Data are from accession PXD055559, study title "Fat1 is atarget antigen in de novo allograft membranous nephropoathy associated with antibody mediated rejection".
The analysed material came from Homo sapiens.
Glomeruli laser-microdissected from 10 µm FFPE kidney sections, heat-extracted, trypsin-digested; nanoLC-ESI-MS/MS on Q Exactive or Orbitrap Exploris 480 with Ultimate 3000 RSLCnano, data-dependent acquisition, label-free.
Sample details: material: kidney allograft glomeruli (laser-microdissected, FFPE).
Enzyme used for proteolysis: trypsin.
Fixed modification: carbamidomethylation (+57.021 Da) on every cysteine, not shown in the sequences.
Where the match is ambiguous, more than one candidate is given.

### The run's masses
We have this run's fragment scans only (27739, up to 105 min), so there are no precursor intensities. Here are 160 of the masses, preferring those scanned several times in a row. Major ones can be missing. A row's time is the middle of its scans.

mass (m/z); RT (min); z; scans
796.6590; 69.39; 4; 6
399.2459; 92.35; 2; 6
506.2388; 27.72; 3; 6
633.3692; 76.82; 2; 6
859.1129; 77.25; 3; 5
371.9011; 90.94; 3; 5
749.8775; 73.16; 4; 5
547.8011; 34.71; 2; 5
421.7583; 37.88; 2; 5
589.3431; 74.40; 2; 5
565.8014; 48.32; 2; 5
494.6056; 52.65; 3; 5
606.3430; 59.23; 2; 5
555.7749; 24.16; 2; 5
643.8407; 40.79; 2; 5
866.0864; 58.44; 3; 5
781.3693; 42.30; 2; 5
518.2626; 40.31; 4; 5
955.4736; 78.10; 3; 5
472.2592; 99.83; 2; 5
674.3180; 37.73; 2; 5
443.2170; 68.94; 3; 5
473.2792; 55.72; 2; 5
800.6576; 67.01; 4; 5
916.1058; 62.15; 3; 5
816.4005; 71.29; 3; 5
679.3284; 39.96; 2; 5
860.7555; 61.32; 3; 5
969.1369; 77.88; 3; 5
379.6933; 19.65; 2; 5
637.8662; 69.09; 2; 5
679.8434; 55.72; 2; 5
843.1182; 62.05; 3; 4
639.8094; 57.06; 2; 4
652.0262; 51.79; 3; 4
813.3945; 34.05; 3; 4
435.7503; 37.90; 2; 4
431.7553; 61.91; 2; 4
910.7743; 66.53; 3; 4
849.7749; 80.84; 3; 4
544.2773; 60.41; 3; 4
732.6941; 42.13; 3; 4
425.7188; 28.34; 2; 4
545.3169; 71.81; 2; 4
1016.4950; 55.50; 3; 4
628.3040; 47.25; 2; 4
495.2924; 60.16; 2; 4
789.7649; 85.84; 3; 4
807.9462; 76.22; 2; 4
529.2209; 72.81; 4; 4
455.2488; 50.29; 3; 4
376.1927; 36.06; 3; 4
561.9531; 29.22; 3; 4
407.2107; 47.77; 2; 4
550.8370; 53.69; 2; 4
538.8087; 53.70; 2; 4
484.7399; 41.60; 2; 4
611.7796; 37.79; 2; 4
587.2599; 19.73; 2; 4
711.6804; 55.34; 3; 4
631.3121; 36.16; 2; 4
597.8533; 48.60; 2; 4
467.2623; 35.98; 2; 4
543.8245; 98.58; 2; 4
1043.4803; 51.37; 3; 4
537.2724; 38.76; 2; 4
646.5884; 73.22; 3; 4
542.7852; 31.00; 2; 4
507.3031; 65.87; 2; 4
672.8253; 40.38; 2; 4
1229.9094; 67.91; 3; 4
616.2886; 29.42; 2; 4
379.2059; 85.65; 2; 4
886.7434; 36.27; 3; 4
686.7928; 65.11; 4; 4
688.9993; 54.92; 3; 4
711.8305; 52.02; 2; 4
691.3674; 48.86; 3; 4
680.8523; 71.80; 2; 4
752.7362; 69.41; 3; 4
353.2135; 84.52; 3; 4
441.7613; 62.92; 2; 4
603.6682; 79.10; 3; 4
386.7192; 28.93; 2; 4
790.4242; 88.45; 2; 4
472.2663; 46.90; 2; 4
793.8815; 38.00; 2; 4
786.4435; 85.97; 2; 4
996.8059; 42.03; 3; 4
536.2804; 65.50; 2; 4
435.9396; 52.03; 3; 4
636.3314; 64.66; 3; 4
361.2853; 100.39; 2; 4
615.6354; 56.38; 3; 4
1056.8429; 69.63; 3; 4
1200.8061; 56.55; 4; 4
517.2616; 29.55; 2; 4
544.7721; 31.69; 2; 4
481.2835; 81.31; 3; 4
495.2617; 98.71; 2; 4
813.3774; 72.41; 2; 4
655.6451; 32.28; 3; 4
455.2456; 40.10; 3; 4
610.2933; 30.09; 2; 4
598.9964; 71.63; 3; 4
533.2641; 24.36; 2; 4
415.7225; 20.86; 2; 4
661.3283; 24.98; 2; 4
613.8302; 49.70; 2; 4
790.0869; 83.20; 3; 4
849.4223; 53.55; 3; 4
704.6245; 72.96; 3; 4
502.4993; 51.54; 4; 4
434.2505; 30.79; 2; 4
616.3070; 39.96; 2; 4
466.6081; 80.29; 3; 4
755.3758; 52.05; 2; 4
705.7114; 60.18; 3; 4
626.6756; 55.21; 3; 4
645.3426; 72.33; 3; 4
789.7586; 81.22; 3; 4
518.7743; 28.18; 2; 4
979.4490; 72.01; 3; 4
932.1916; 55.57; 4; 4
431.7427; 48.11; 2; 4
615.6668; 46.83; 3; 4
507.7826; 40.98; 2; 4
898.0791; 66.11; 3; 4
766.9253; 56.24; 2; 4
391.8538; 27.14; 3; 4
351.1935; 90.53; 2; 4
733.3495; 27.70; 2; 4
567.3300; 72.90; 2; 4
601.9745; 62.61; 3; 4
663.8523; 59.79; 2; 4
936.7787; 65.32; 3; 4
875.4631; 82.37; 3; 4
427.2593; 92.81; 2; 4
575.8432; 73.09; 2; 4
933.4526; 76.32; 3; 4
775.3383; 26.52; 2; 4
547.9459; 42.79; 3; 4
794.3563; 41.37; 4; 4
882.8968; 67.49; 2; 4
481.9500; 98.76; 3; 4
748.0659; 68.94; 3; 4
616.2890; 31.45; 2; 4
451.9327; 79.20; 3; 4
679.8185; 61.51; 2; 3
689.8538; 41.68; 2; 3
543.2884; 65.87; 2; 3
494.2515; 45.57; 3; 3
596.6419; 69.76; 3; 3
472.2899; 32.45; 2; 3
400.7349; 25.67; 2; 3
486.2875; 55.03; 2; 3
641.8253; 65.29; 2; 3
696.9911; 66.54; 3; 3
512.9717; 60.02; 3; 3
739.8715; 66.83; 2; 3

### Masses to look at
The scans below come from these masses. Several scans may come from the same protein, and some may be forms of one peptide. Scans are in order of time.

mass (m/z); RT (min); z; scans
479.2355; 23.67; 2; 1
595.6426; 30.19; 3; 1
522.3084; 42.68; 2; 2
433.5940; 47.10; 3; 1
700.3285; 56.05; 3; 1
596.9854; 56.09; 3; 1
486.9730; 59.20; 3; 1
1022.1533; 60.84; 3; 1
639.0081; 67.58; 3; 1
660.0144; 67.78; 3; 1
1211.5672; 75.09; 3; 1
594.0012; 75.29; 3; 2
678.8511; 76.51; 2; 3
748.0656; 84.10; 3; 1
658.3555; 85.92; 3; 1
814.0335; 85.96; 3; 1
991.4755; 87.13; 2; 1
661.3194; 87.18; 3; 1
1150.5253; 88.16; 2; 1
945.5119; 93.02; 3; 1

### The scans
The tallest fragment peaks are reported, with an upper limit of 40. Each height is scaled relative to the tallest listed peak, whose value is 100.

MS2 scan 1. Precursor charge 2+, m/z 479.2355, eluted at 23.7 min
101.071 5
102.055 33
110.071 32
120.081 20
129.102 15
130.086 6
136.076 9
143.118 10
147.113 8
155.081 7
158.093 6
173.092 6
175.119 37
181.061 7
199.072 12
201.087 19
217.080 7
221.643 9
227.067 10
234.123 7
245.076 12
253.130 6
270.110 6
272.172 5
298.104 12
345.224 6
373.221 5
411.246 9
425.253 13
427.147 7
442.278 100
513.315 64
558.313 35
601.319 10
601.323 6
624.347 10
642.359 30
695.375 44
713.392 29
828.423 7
Interpretation: EDAEAPGIR
Reliability: 99%
Protein: Hepatoma-derived growth factor (HDGF, P51858)
Peak identities: 442.278 y4 | 513.315 y5 | 175.119 y1 | 102.055 a1 | 642.359 y6 | 713.392 y7 | 201.087 AE internal | 425.253 y4-NH3 | 298.104 b3-H2O | 245.076 b2 | 624.347 y6-H2O | 227.067 b2-H2O | 221.643 y4 2+ | 427.147 b4-H2O | 155.081 PG internal | 828.423 y8 | 217.080 a2 | 345.224 y3 | 158.093 y1-NH3 | 173.092 AE-CO internal

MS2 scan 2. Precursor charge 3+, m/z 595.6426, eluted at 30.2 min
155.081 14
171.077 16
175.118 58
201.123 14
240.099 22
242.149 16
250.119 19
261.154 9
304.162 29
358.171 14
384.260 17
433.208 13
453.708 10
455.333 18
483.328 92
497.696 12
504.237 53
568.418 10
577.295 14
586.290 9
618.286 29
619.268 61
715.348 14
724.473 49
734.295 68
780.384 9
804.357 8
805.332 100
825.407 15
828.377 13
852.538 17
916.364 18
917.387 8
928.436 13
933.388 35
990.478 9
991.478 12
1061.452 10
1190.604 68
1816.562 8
Interpretation: K[+14.0157]IQVLQQQADDAEER
Reliability: 85%
Lower-ranked matches: other [15%]
Protein: Isoform 2 of Tropomyosin alpha-3 chain (TPM3, P06753-2) (or a close relative)
Peak identities: 805.332 y7 | 483.328 b4 | 734.295 y6 | 619.268 y5 | 175.118 y1 | 504.237 y4 | 724.473 b6 | 933.388 y8 | 304.162 y2 | 916.364 y8-NH3 | 455.333 a4 | 384.260 b3 | 852.538 b7 | 242.149 IQ internal | 433.208 y3 | 1061.452 y9

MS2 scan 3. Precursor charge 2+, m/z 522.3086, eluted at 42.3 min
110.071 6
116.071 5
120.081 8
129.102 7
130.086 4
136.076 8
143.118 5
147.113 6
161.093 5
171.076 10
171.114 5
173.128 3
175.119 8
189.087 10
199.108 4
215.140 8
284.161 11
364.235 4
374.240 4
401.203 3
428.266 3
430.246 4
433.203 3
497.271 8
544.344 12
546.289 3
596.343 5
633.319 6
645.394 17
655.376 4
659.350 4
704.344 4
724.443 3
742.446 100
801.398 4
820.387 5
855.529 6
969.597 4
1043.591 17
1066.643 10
Interpretation: STLPTGIQVK
Reliability: 99%
Protein: Protocadherin Fat 1 (FAT1, Q14517)
Peak identities: 742.446 y7 | 645.394 y6 | 544.344 y5 | 284.161 b3-H2O | 171.076 b2-H2O | 189.087 b2 | 215.140 TL internal | 497.271 PTGIQ internal | 129.102 y1-H2O | 147.113 y1 | 855.529 y8 | 596.343 PTGIQV internal | 171.114 GI internal | 143.118 GI-CO internal | 161.093 a2 | 374.240 y3 | 199.108 PT internal | 130.086 y1-NH3 | 724.443 y7-H2O | 428.266 y8 2+

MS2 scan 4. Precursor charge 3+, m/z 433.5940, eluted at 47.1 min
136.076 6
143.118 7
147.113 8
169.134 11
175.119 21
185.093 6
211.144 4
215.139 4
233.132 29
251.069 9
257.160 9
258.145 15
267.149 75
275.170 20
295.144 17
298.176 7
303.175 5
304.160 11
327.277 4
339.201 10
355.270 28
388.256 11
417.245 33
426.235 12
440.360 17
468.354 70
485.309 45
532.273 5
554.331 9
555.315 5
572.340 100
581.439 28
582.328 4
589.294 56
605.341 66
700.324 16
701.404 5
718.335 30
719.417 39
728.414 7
Interpretation: K[+14.0157]LVIIEGDLER
Reliability: 90%
Protein: Isoform 2 of Tropomyosin alpha-3 chain (TPM3, P06753-2) (or a close relative)
Peak identities: 468.354 b4 | 589.294 y5 | 417.245 y3 | 718.335 y6 | 355.270 b3 | 581.439 b5 | 175.119 y1 | 440.360 a4 | 700.324 y6-H2O | 304.160 y2 | 169.134 b3-H2O 2+ | 532.273 y4 | 327.277 a3

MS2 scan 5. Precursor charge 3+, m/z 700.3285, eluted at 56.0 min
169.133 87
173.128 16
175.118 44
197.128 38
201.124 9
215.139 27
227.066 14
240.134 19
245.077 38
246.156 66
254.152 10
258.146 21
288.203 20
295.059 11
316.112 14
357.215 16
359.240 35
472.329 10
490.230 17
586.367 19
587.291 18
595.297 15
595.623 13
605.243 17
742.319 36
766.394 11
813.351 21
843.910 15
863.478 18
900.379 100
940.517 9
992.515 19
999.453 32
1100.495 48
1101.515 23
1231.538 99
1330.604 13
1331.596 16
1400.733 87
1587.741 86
Interpretation: EDAPVGSLVMTVSAHDEDAR
Reliability: 99%
Protein: Protocadherin Fat 1 (FAT1, Q14517)
Peak identities: 900.379 y8 | 1231.538 y11 | 169.133 PV-CO internal | 1587.741 y15 | 246.156 y2 | 1100.495 y10 | 175.118 y1 | 197.128 PV internal | 245.077 b2 | 742.319 y6 | 999.453 y9 | 258.146 GSL internal | 813.351 y7 | 240.134 GSL-H2O internal | 490.230 y4 | 357.215 VGSL internal | 173.128 SL-CO internal | 843.910 y16 2+ | 595.297 y17 3+ | 316.112 b3 | 227.066 b2-H2O | 1330.604 y12 | 201.124 SL internal

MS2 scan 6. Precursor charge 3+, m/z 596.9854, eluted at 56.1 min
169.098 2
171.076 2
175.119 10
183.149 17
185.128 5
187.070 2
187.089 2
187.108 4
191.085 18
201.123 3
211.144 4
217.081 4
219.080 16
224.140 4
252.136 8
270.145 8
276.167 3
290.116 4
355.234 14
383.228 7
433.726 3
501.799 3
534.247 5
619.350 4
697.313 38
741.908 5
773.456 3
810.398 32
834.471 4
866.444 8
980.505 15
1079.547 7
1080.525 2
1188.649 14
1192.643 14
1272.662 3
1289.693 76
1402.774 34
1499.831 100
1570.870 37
Interpretation: SMAPITGENIRPFISR
Reliability: 99%
Protein: Collagen alpha-1(IV) chain (COL4A1, P02462)
Peak identities: 1499.831 y13 | 1289.693 y11 | 1570.870 y14 | 1402.774 y12 | 191.085 a2 | 183.149 PI-CO internal | 219.080 b2 | 1188.649 y10 | 175.119 y1 | 383.228 APIT internal | 741.908 y13-NH3 2+ | 619.350 y5 | 211.144 PI internal | 290.116 b3 | 501.799 y8 2+ | 1272.662 y11-NH3 | 201.123 IS internal | 187.070 GE internal | 169.098 AP internal

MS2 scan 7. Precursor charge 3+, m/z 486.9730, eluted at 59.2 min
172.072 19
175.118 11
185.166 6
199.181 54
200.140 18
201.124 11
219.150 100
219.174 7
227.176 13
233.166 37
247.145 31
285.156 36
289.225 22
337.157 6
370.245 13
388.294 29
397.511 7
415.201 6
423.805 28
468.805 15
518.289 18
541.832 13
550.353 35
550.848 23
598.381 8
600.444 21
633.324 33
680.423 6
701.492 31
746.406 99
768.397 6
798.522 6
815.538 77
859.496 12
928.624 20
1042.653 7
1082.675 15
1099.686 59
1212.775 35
Interpretation: VFIGNLNTLVVK[+14.0157]K
Reliability: 80%
Lower-ranked matches: VFIGNLNTLVVKK[+14.0157] [10%]
Localization is not certain.
Protein: Heterogeneous nuclear ribonucleoproteins C1/C2 (HNRNPC, P07910) (or a close relative)
Peak identities (best match): 219.150 a2 | 815.538 y7 | 1099.686 y10 | 285.156 IGN internal | 550.353 y10 2+ | 1212.775 y11 | 701.492 y6 | 247.145 b2 | 388.294 y3 | 289.225 y2 | 600.444 y5 | 928.624 y8 | 172.072 GN internal | 1082.675 y10-NH3 | 541.832 y10-NH3 2+ | 598.381 y11-NH3 2+ | 1042.653 y9 | 680.423 y12 2+ | 798.522 y7-NH3

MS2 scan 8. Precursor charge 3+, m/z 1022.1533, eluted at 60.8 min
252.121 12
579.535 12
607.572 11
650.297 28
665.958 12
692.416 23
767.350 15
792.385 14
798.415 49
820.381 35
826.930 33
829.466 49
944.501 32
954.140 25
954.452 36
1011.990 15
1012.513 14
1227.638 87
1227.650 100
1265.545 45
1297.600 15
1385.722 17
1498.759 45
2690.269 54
Interpretation: GFP[+15.9949]GPP[+15.9949]GPDGLP[+15.9949]GSMGPP[+15.9949]GTPSVDHGFLVTR
Reliability: 30%
Lower-ranked matches: other [70%]
Protein: Collagen alpha-1(IV) chain (COL4A1, P02462), if the peptide is right
Peak identities: 1227.650 y11 | 2690.269 b28 | 829.466 y7 | 798.415 y15 2+ | 1498.759 y14 | 826.930 y16 2+ | 944.501 y8 | 692.416 y6 | 1385.722 y13 | 1011.990 y20-H2O 2+

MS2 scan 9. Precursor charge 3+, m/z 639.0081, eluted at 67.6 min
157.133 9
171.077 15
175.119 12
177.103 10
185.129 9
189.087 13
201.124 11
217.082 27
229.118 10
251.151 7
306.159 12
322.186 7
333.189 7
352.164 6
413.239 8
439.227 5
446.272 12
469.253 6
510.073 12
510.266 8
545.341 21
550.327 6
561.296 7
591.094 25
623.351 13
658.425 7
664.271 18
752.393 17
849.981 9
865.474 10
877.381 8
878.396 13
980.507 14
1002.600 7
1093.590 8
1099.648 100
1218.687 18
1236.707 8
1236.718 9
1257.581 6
Interpretation: TDMFAIHPTSGVIVLTGR
Reliability: 99%
Protein: Protocadherin Fat 1 (FAT1, Q14517)
Peak identities: 1099.648 y11 | 217.082 b2 | 545.341 y5 | 1218.687 y12-H2O | 189.087 a2 | 175.119 y1 | 446.272 y4 | 157.133 AI-CO internal | 185.129 AI internal | 1236.707 y12 | 1002.600 y10 | 658.425 y6 | 322.186 AIH internal | 333.189 y3 | 251.151 IH internal | 550.327 y11 2+ | 469.253 FAIH internal

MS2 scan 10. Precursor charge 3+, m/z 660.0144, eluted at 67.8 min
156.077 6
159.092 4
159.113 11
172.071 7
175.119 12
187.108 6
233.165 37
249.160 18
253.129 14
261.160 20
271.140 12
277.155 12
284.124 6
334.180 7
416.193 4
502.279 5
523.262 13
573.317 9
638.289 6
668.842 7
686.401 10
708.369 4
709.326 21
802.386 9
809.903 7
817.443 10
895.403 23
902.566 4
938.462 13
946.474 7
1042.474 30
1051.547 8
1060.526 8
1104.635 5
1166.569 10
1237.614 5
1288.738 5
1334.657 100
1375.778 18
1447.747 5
Interpretation: LFVGNLPADITEDEFK[+14.0157]R
Reliability: 60%
Lower-ranked matches: LFVGNLPADITEDE[+14.0157]FKR [15%]; LFVGNLPADITED[+14.0157]EFKR [10%]
Localization is not certain.
Protein: Splicing factor, proline- and glutamine-rich (SFPQ, P23246)
Peak identities (best match): 1334.657 y11 | 233.165 a2 | 261.160 b2 | 938.462 y7 | 175.119 y1 | 271.140 VGN internal | 1166.569 y9 | 1051.547 y8 | 809.903 y14 2+ | 172.071 GN internal | 284.124 PAD internal | 1447.747 y12 | 1237.614 y10 | 708.369 y5

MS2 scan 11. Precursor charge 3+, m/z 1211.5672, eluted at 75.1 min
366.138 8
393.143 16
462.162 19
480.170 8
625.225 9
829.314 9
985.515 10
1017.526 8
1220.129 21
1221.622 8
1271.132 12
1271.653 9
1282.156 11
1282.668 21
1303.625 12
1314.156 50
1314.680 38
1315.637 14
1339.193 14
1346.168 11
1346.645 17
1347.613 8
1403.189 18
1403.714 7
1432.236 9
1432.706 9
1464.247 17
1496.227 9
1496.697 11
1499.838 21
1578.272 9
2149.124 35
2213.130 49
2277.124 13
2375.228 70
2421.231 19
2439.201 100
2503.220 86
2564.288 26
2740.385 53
Interpretation: NDYSYWLSTPEPM[+15.9949]PMSM[+15.9949]APITGENIRPFISR
Reliability: 20%
Lower-ranked matches: NDYSYWLSTPEPMPM[+15.9949]SM[+15.9949]APITGENIRPFISR [20%]; NDYSYWLSTPEPM[+15.9949]PM[+15.9949]SMAPITGENIRPFISR [20%]; other [40%]
Localization is not certain.
Protein: Collagen alpha-1(IV) chain (COL4A1, P02462), if the peptide is right
Peak identities (best match): 2503.220 y22 | 2740.385 y25-CH4SO | 1314.156 y24-CH4SO 2+ | 2213.130 y20-CH4SO | 1499.838 y13 | 462.162 b4-H2O | 393.143 b3 | 2277.124 y20 | 1346.168 y24 2+ | 829.314 b6 | 625.225 b5-H2O | 480.170 b4

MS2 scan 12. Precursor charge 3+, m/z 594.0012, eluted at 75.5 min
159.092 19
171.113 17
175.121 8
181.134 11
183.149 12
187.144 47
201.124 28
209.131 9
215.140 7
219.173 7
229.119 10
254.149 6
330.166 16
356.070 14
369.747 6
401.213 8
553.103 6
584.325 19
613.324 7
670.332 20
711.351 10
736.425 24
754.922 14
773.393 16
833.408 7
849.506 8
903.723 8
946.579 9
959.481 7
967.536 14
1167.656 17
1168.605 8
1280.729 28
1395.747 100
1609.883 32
Interpretation: GITIDISLWK[+14.0157]FE[+14.0157]TTK
Reliability: 25%
Lower-ranked matches: GITIDISLWK[+14.0157]FETTK[+14.0157] [10%]; other [65%]
Localization is not certain.
Protein: Elongation factor 1-alpha 2 (EEF1A2, Q05639), if the peptide is right
Peak identities (best match): 1395.747 y11 | 187.144 IT-CO internal | 1609.883 y13 | 1280.729 y10 | 201.124 IS internal | 159.092 W immonium | 584.325 y9 2+ | 171.113 b2 | 1167.656 y9 | 330.166 TID internal | 967.536 y7 | 754.922 y12 2+ | 229.119 ID internal | 215.140 IT internal | 254.149 b3-H2O

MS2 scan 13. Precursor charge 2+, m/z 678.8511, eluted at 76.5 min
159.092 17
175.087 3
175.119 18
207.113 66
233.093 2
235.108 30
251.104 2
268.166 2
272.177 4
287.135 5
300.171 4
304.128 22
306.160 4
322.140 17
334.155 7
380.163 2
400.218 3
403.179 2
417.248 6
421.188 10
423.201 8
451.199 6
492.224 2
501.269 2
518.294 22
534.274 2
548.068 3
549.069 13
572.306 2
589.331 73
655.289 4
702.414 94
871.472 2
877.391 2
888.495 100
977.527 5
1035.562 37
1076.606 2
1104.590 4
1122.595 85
Interpretation: AYSFWLATIER
Reliability: 99%
Protein: Collagen alpha-1(IV) chain (COL4A1, P02462)
Peak identities: 888.495 y7 | 702.414 y6 | 1122.595 y9 | 589.331 y5 | 207.113 a2 | 1035.562 y8 | 235.108 b2 | 304.128 b3-H2O | 518.294 y4 | 175.119 y1 | 159.092 W immonium | 322.140 b3 | 421.188 SFW internal | 334.155 FW internal | 451.199 b4-H2O | 417.248 y3 | 287.135 y2-NH3 | 655.289 b5 | 272.177 WL-CO internal | 306.160 FW-CO internal | 1104.590 y9-H2O | 300.171 WL internal | 400.218 y3-NH3 | 534.274 SFWL internal | 233.093 YS-H2O internal | 251.104 YS internal | 871.472 y7-NH3 | 501.269 y4-NH3 | 572.306 y5-NH3 | 403.179 SFW-H2O internal

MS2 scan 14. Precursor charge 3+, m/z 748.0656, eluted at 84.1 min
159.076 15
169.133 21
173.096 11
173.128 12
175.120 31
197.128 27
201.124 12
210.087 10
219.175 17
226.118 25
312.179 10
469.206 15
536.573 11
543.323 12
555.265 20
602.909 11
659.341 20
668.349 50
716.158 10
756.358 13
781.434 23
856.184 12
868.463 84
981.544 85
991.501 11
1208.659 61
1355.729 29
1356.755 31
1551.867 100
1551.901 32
Interpretation: VSGTSASTPVFGGILSLINEHR
Reliability: 90%
Protein: Tripeptidyl-peptidase 1 (TPP1, O14773)
Peak identities: 1551.867 y14 | 981.544 y8 | 868.463 y7 | 668.349 y5 | 175.120 y1 | 197.128 PV internal | 226.118 b3-H2O | 781.434 y6 | 169.133 PV-CO internal | 555.265 y4 | 159.076 GT internal | 173.128 LS-CO internal | 201.124 LS internal | 312.179 y2

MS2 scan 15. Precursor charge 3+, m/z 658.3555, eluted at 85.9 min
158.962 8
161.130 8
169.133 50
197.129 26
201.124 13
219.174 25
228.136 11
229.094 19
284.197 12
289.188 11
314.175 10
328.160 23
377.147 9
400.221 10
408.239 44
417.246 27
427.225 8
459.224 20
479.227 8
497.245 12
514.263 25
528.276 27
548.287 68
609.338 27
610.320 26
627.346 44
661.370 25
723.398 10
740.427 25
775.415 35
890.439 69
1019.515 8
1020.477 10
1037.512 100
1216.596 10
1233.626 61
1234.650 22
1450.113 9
Interpretation: unidentified

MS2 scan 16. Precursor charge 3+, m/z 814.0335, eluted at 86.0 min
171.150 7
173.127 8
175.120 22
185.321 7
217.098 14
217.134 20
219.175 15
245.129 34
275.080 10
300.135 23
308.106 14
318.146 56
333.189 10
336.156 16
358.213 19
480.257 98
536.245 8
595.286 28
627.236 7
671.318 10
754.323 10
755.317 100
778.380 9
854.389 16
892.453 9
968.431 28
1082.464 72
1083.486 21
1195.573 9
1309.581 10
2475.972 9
Interpretation: FSTMPFLFCNINNVCN[+0.9840]FASR
Reliability: 99%
Protein: Collagen alpha-1(IV) chain (COL4A1, P02462)
Peak identities: 755.317 y6 | 480.257 y4 | 1082.464 y9 | 318.146 b3-H2O | 245.129 y2-NH3 | 595.286 y5 | 968.431 y8 | 175.120 y1 | 358.213 PFL internal | 336.156 b3 | 854.389 y7 | 217.098 b2-H2O | 308.106 FC internal | 275.080 CN internal | 1309.581 y11 | 333.189 y3 | 1195.573 y10

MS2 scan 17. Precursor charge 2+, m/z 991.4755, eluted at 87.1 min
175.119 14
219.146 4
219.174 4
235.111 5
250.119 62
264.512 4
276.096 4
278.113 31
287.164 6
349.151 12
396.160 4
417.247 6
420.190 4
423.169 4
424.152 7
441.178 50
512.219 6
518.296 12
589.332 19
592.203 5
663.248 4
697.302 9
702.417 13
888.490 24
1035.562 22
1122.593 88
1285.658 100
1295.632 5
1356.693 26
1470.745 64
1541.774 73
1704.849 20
Against scan 13, the neutral mass is about 625.25 Da heavier. The peaks in common include scan 13's y1, y3, y4, y5, y6, y7, y8 and y9.
Interpretation: NYYANAYSFWLATIER
Reliability: 99%
Protein: Collagen alpha-1(IV) chain (COL4A1, P02462)
Peak identities: 1285.658 y10 | 1122.593 y9 | 1541.774 y13 | 1470.745 y12 | 250.119 a2 | 441.178 b3 | 278.113 b2 | 1356.693 y11 | 888.490 y7 | 1035.562 y8 | 1704.849 y14 | 589.332 y5 | 175.119 y1 | 702.417 y6 | 349.151 YAN internal | 518.296 y4 | 697.302 b6 | 424.152 b3-NH3 | 417.247 y3 | 512.219 b4 | 423.169 b3-H2O | 420.190 YANA internal

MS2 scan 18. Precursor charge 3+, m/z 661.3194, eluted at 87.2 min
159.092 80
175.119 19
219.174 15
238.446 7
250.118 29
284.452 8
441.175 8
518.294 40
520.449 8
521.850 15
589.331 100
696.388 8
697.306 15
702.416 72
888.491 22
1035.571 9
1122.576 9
The same neutral mass as scan 17, in a different charge state and at about the same time. Shared peaks include that scan's b6, y1, y4, y5, y6, y7, y8 and y9.
Interpretation: NYYANAYSFWLATIER
Reliability: 99%
Protein: Collagen alpha-1(IV) chain (COL4A1, P02462)
Peak identities: 589.331 y5 | 159.092 W immonium | 702.416 y6 | 518.294 y4 | 250.118 a2 | 888.491 y7 | 175.119 y1 | 697.306 b6 | 1035.571 y8 | 1122.576 y9 | 441.175 b3

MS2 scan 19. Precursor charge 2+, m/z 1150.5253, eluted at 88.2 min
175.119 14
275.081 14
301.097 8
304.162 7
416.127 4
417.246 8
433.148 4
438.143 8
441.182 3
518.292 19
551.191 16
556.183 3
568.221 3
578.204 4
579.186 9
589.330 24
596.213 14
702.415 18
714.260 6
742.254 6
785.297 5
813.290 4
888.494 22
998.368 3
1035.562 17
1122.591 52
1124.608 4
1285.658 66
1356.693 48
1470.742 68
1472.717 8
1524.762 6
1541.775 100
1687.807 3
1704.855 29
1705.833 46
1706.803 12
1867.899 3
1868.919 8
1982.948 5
Against scan 17, this peptide measures about 318.10 Da heavier. Recurring here: that scan's y6, y7, y8, y9, y10, y11, y12 and y13. Moved by the same mass: scan 17's b2 to 596.213 (b5 here).
Interpretation: GTCNYYANAYSFWLATIER
Reliability: 99%
Protein: Collagen alpha-1(IV) chain (COL4A1, P02462)
Peak identities: 1541.775 y13 | 1470.742 y12 | 1285.658 y10 | 1122.591 y9 | 1356.693 y11 | 589.330 y5 | 888.494 y7 | 518.292 y4 | 702.415 y6 | 1035.562 y8 | 175.119 y1 | 275.081 CN internal | 596.213 b5 | 579.186 b5-NH3 | 438.143 CNY internal | 301.097 b3-H2O | 417.246 y3 | 304.162 y2 | 742.254 b6-NH3 | 578.204 b5-H2O | 813.290 b7-NH3 | 433.148 b4 | 416.127 b4-NH3 | 1867.899 y15 | 998.368 b9-NH3 | 1687.807 y14-NH3 | 568.221 a5

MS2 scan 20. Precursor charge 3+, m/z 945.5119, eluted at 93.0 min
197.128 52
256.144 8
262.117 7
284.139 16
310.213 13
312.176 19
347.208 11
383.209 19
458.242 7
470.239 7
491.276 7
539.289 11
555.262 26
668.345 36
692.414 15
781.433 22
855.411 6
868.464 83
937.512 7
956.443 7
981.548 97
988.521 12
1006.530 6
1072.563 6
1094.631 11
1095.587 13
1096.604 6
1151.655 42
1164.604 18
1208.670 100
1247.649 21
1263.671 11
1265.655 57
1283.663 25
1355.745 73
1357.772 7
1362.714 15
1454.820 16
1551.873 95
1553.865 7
Relative to scan 14, this peptide measures about 592.34 Da heavier. Shared peaks include that scan's y2, y4, y5, y6, y7, y8 and y14.
Interpretation: VPIPWVSGTSASTPVFGGILSLINEHR
Reliability: 95%
Protein: Tripeptidyl-peptidase 1 (TPP1, O14773)
Peak identities: 1208.670 y11 | 981.548 y8 | 1551.873 y14 | 868.464 y7 | 1355.745 y12 | 1265.655 b13-H2O | 197.128 b2 | 1151.655 y10 | 668.345 y5 | 555.262 y4 | 1283.663 b13 | 781.433 y6 | 383.209 PWV internal | 312.176 y2 | 1164.604 b12-H2O | 1454.820 y13 | 284.139 PW internal | 692.414 b6 | 1362.714 b14-H2O | 1095.587 b11 | 310.213 b3 | 1094.631 y9 | 256.144 PW-CO internal | 262.117 FGG internal | 458.242 PVFGG internal | 470.239 PWVS internal | 491.276 y8 2+ | 937.512 b9 | 1006.530 b10-H2O

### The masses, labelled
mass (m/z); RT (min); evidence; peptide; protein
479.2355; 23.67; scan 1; EDAEAPGIR; HDGF
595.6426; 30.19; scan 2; K[+14.0157]IQVLQQQADDAEER; TPM3 (or a close relative)
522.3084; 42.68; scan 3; STLPTGIQVK; FAT1
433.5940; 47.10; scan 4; K[+14.0157]LVIIEGDLER; TPM3 (or a close relative)
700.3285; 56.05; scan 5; EDAPVGSLVMTVSAHDEDAR; FAT1
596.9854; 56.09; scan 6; SMAPITGENIRPFISR; COL4A1
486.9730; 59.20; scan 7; VFIGNLNTLVVK[+14.0157]K (site uncertain); HNRNPC (or a close relative)
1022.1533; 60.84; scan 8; GFP[+15.9949]GPP[+15.9949]GPDGLP[+15.9949]GSMGPP[+15.9949]GTPSVDHGFLVTR (only a guess); COL4A1, if the peptide is right
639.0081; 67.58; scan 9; TDMFAIHPTSGVIVLTGR; FAT1
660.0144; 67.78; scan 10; LFVGNLPADITEDEFK[+14.0157]R (site uncertain); SFPQ
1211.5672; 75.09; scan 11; NDYSYWLSTPEPM[+15.9949]PMSM[+15.9949]APITGENIRPFISR (only a guess); COL4A1, if the peptide is right
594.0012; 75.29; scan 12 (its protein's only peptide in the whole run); GITIDISLWK[+14.0157]FE[+14.0157]TTK (only a guess); EEF1A2, if the peptide is right (rests on one peptide)
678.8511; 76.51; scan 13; AYSFWLATIER; COL4A1
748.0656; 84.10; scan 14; VSGTSASTPVFGGILSLINEHR; TPP1
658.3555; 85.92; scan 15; unlabelled; -
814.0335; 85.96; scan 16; FSTMPFLFCNINNVCN[+0.9840]FASR; COL4A1
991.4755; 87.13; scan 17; NYYANAYSFWLATIER; COL4A1
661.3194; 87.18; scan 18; NYYANAYSFWLATIER; COL4A1
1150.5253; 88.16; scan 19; GTCNYYANAYSFWLATIER; COL4A1
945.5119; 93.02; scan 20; VPIPWVSGTSASTPVFGGILSLINEHR; TPP1

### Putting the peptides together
- Scans 2 and 4: 2 peptides of Isoform 2 of Tropomyosin alpha-3 chain (TPM3, P06753-2). These scans cover residues 13-27 and 132-142 of its 248 residues. Each could also come from a close relative.
- Scans 3, 5 and 9: 3 peptides of Protocadherin Fat 1 (FAT1, Q14517). These scans cover residues 192-209, 718-727 and 1045-1064 of its 4588 residues.
- Scans 6, 13, 16, 17, 18 and 19: 5 peptides of Collagen alpha-1(IV) chain (COL4A1, P02462). These scans cover residues 1497-1516, 1532-1547 and 1620-1638 of its 1669 residues. Scans 8 and 11 may belong here too.
- Scans 14 and 20: 2 peptides of Tripeptidyl-peptidase 1 (TPP1, O14773). These scans cover residues 466-492 of its 563 residues.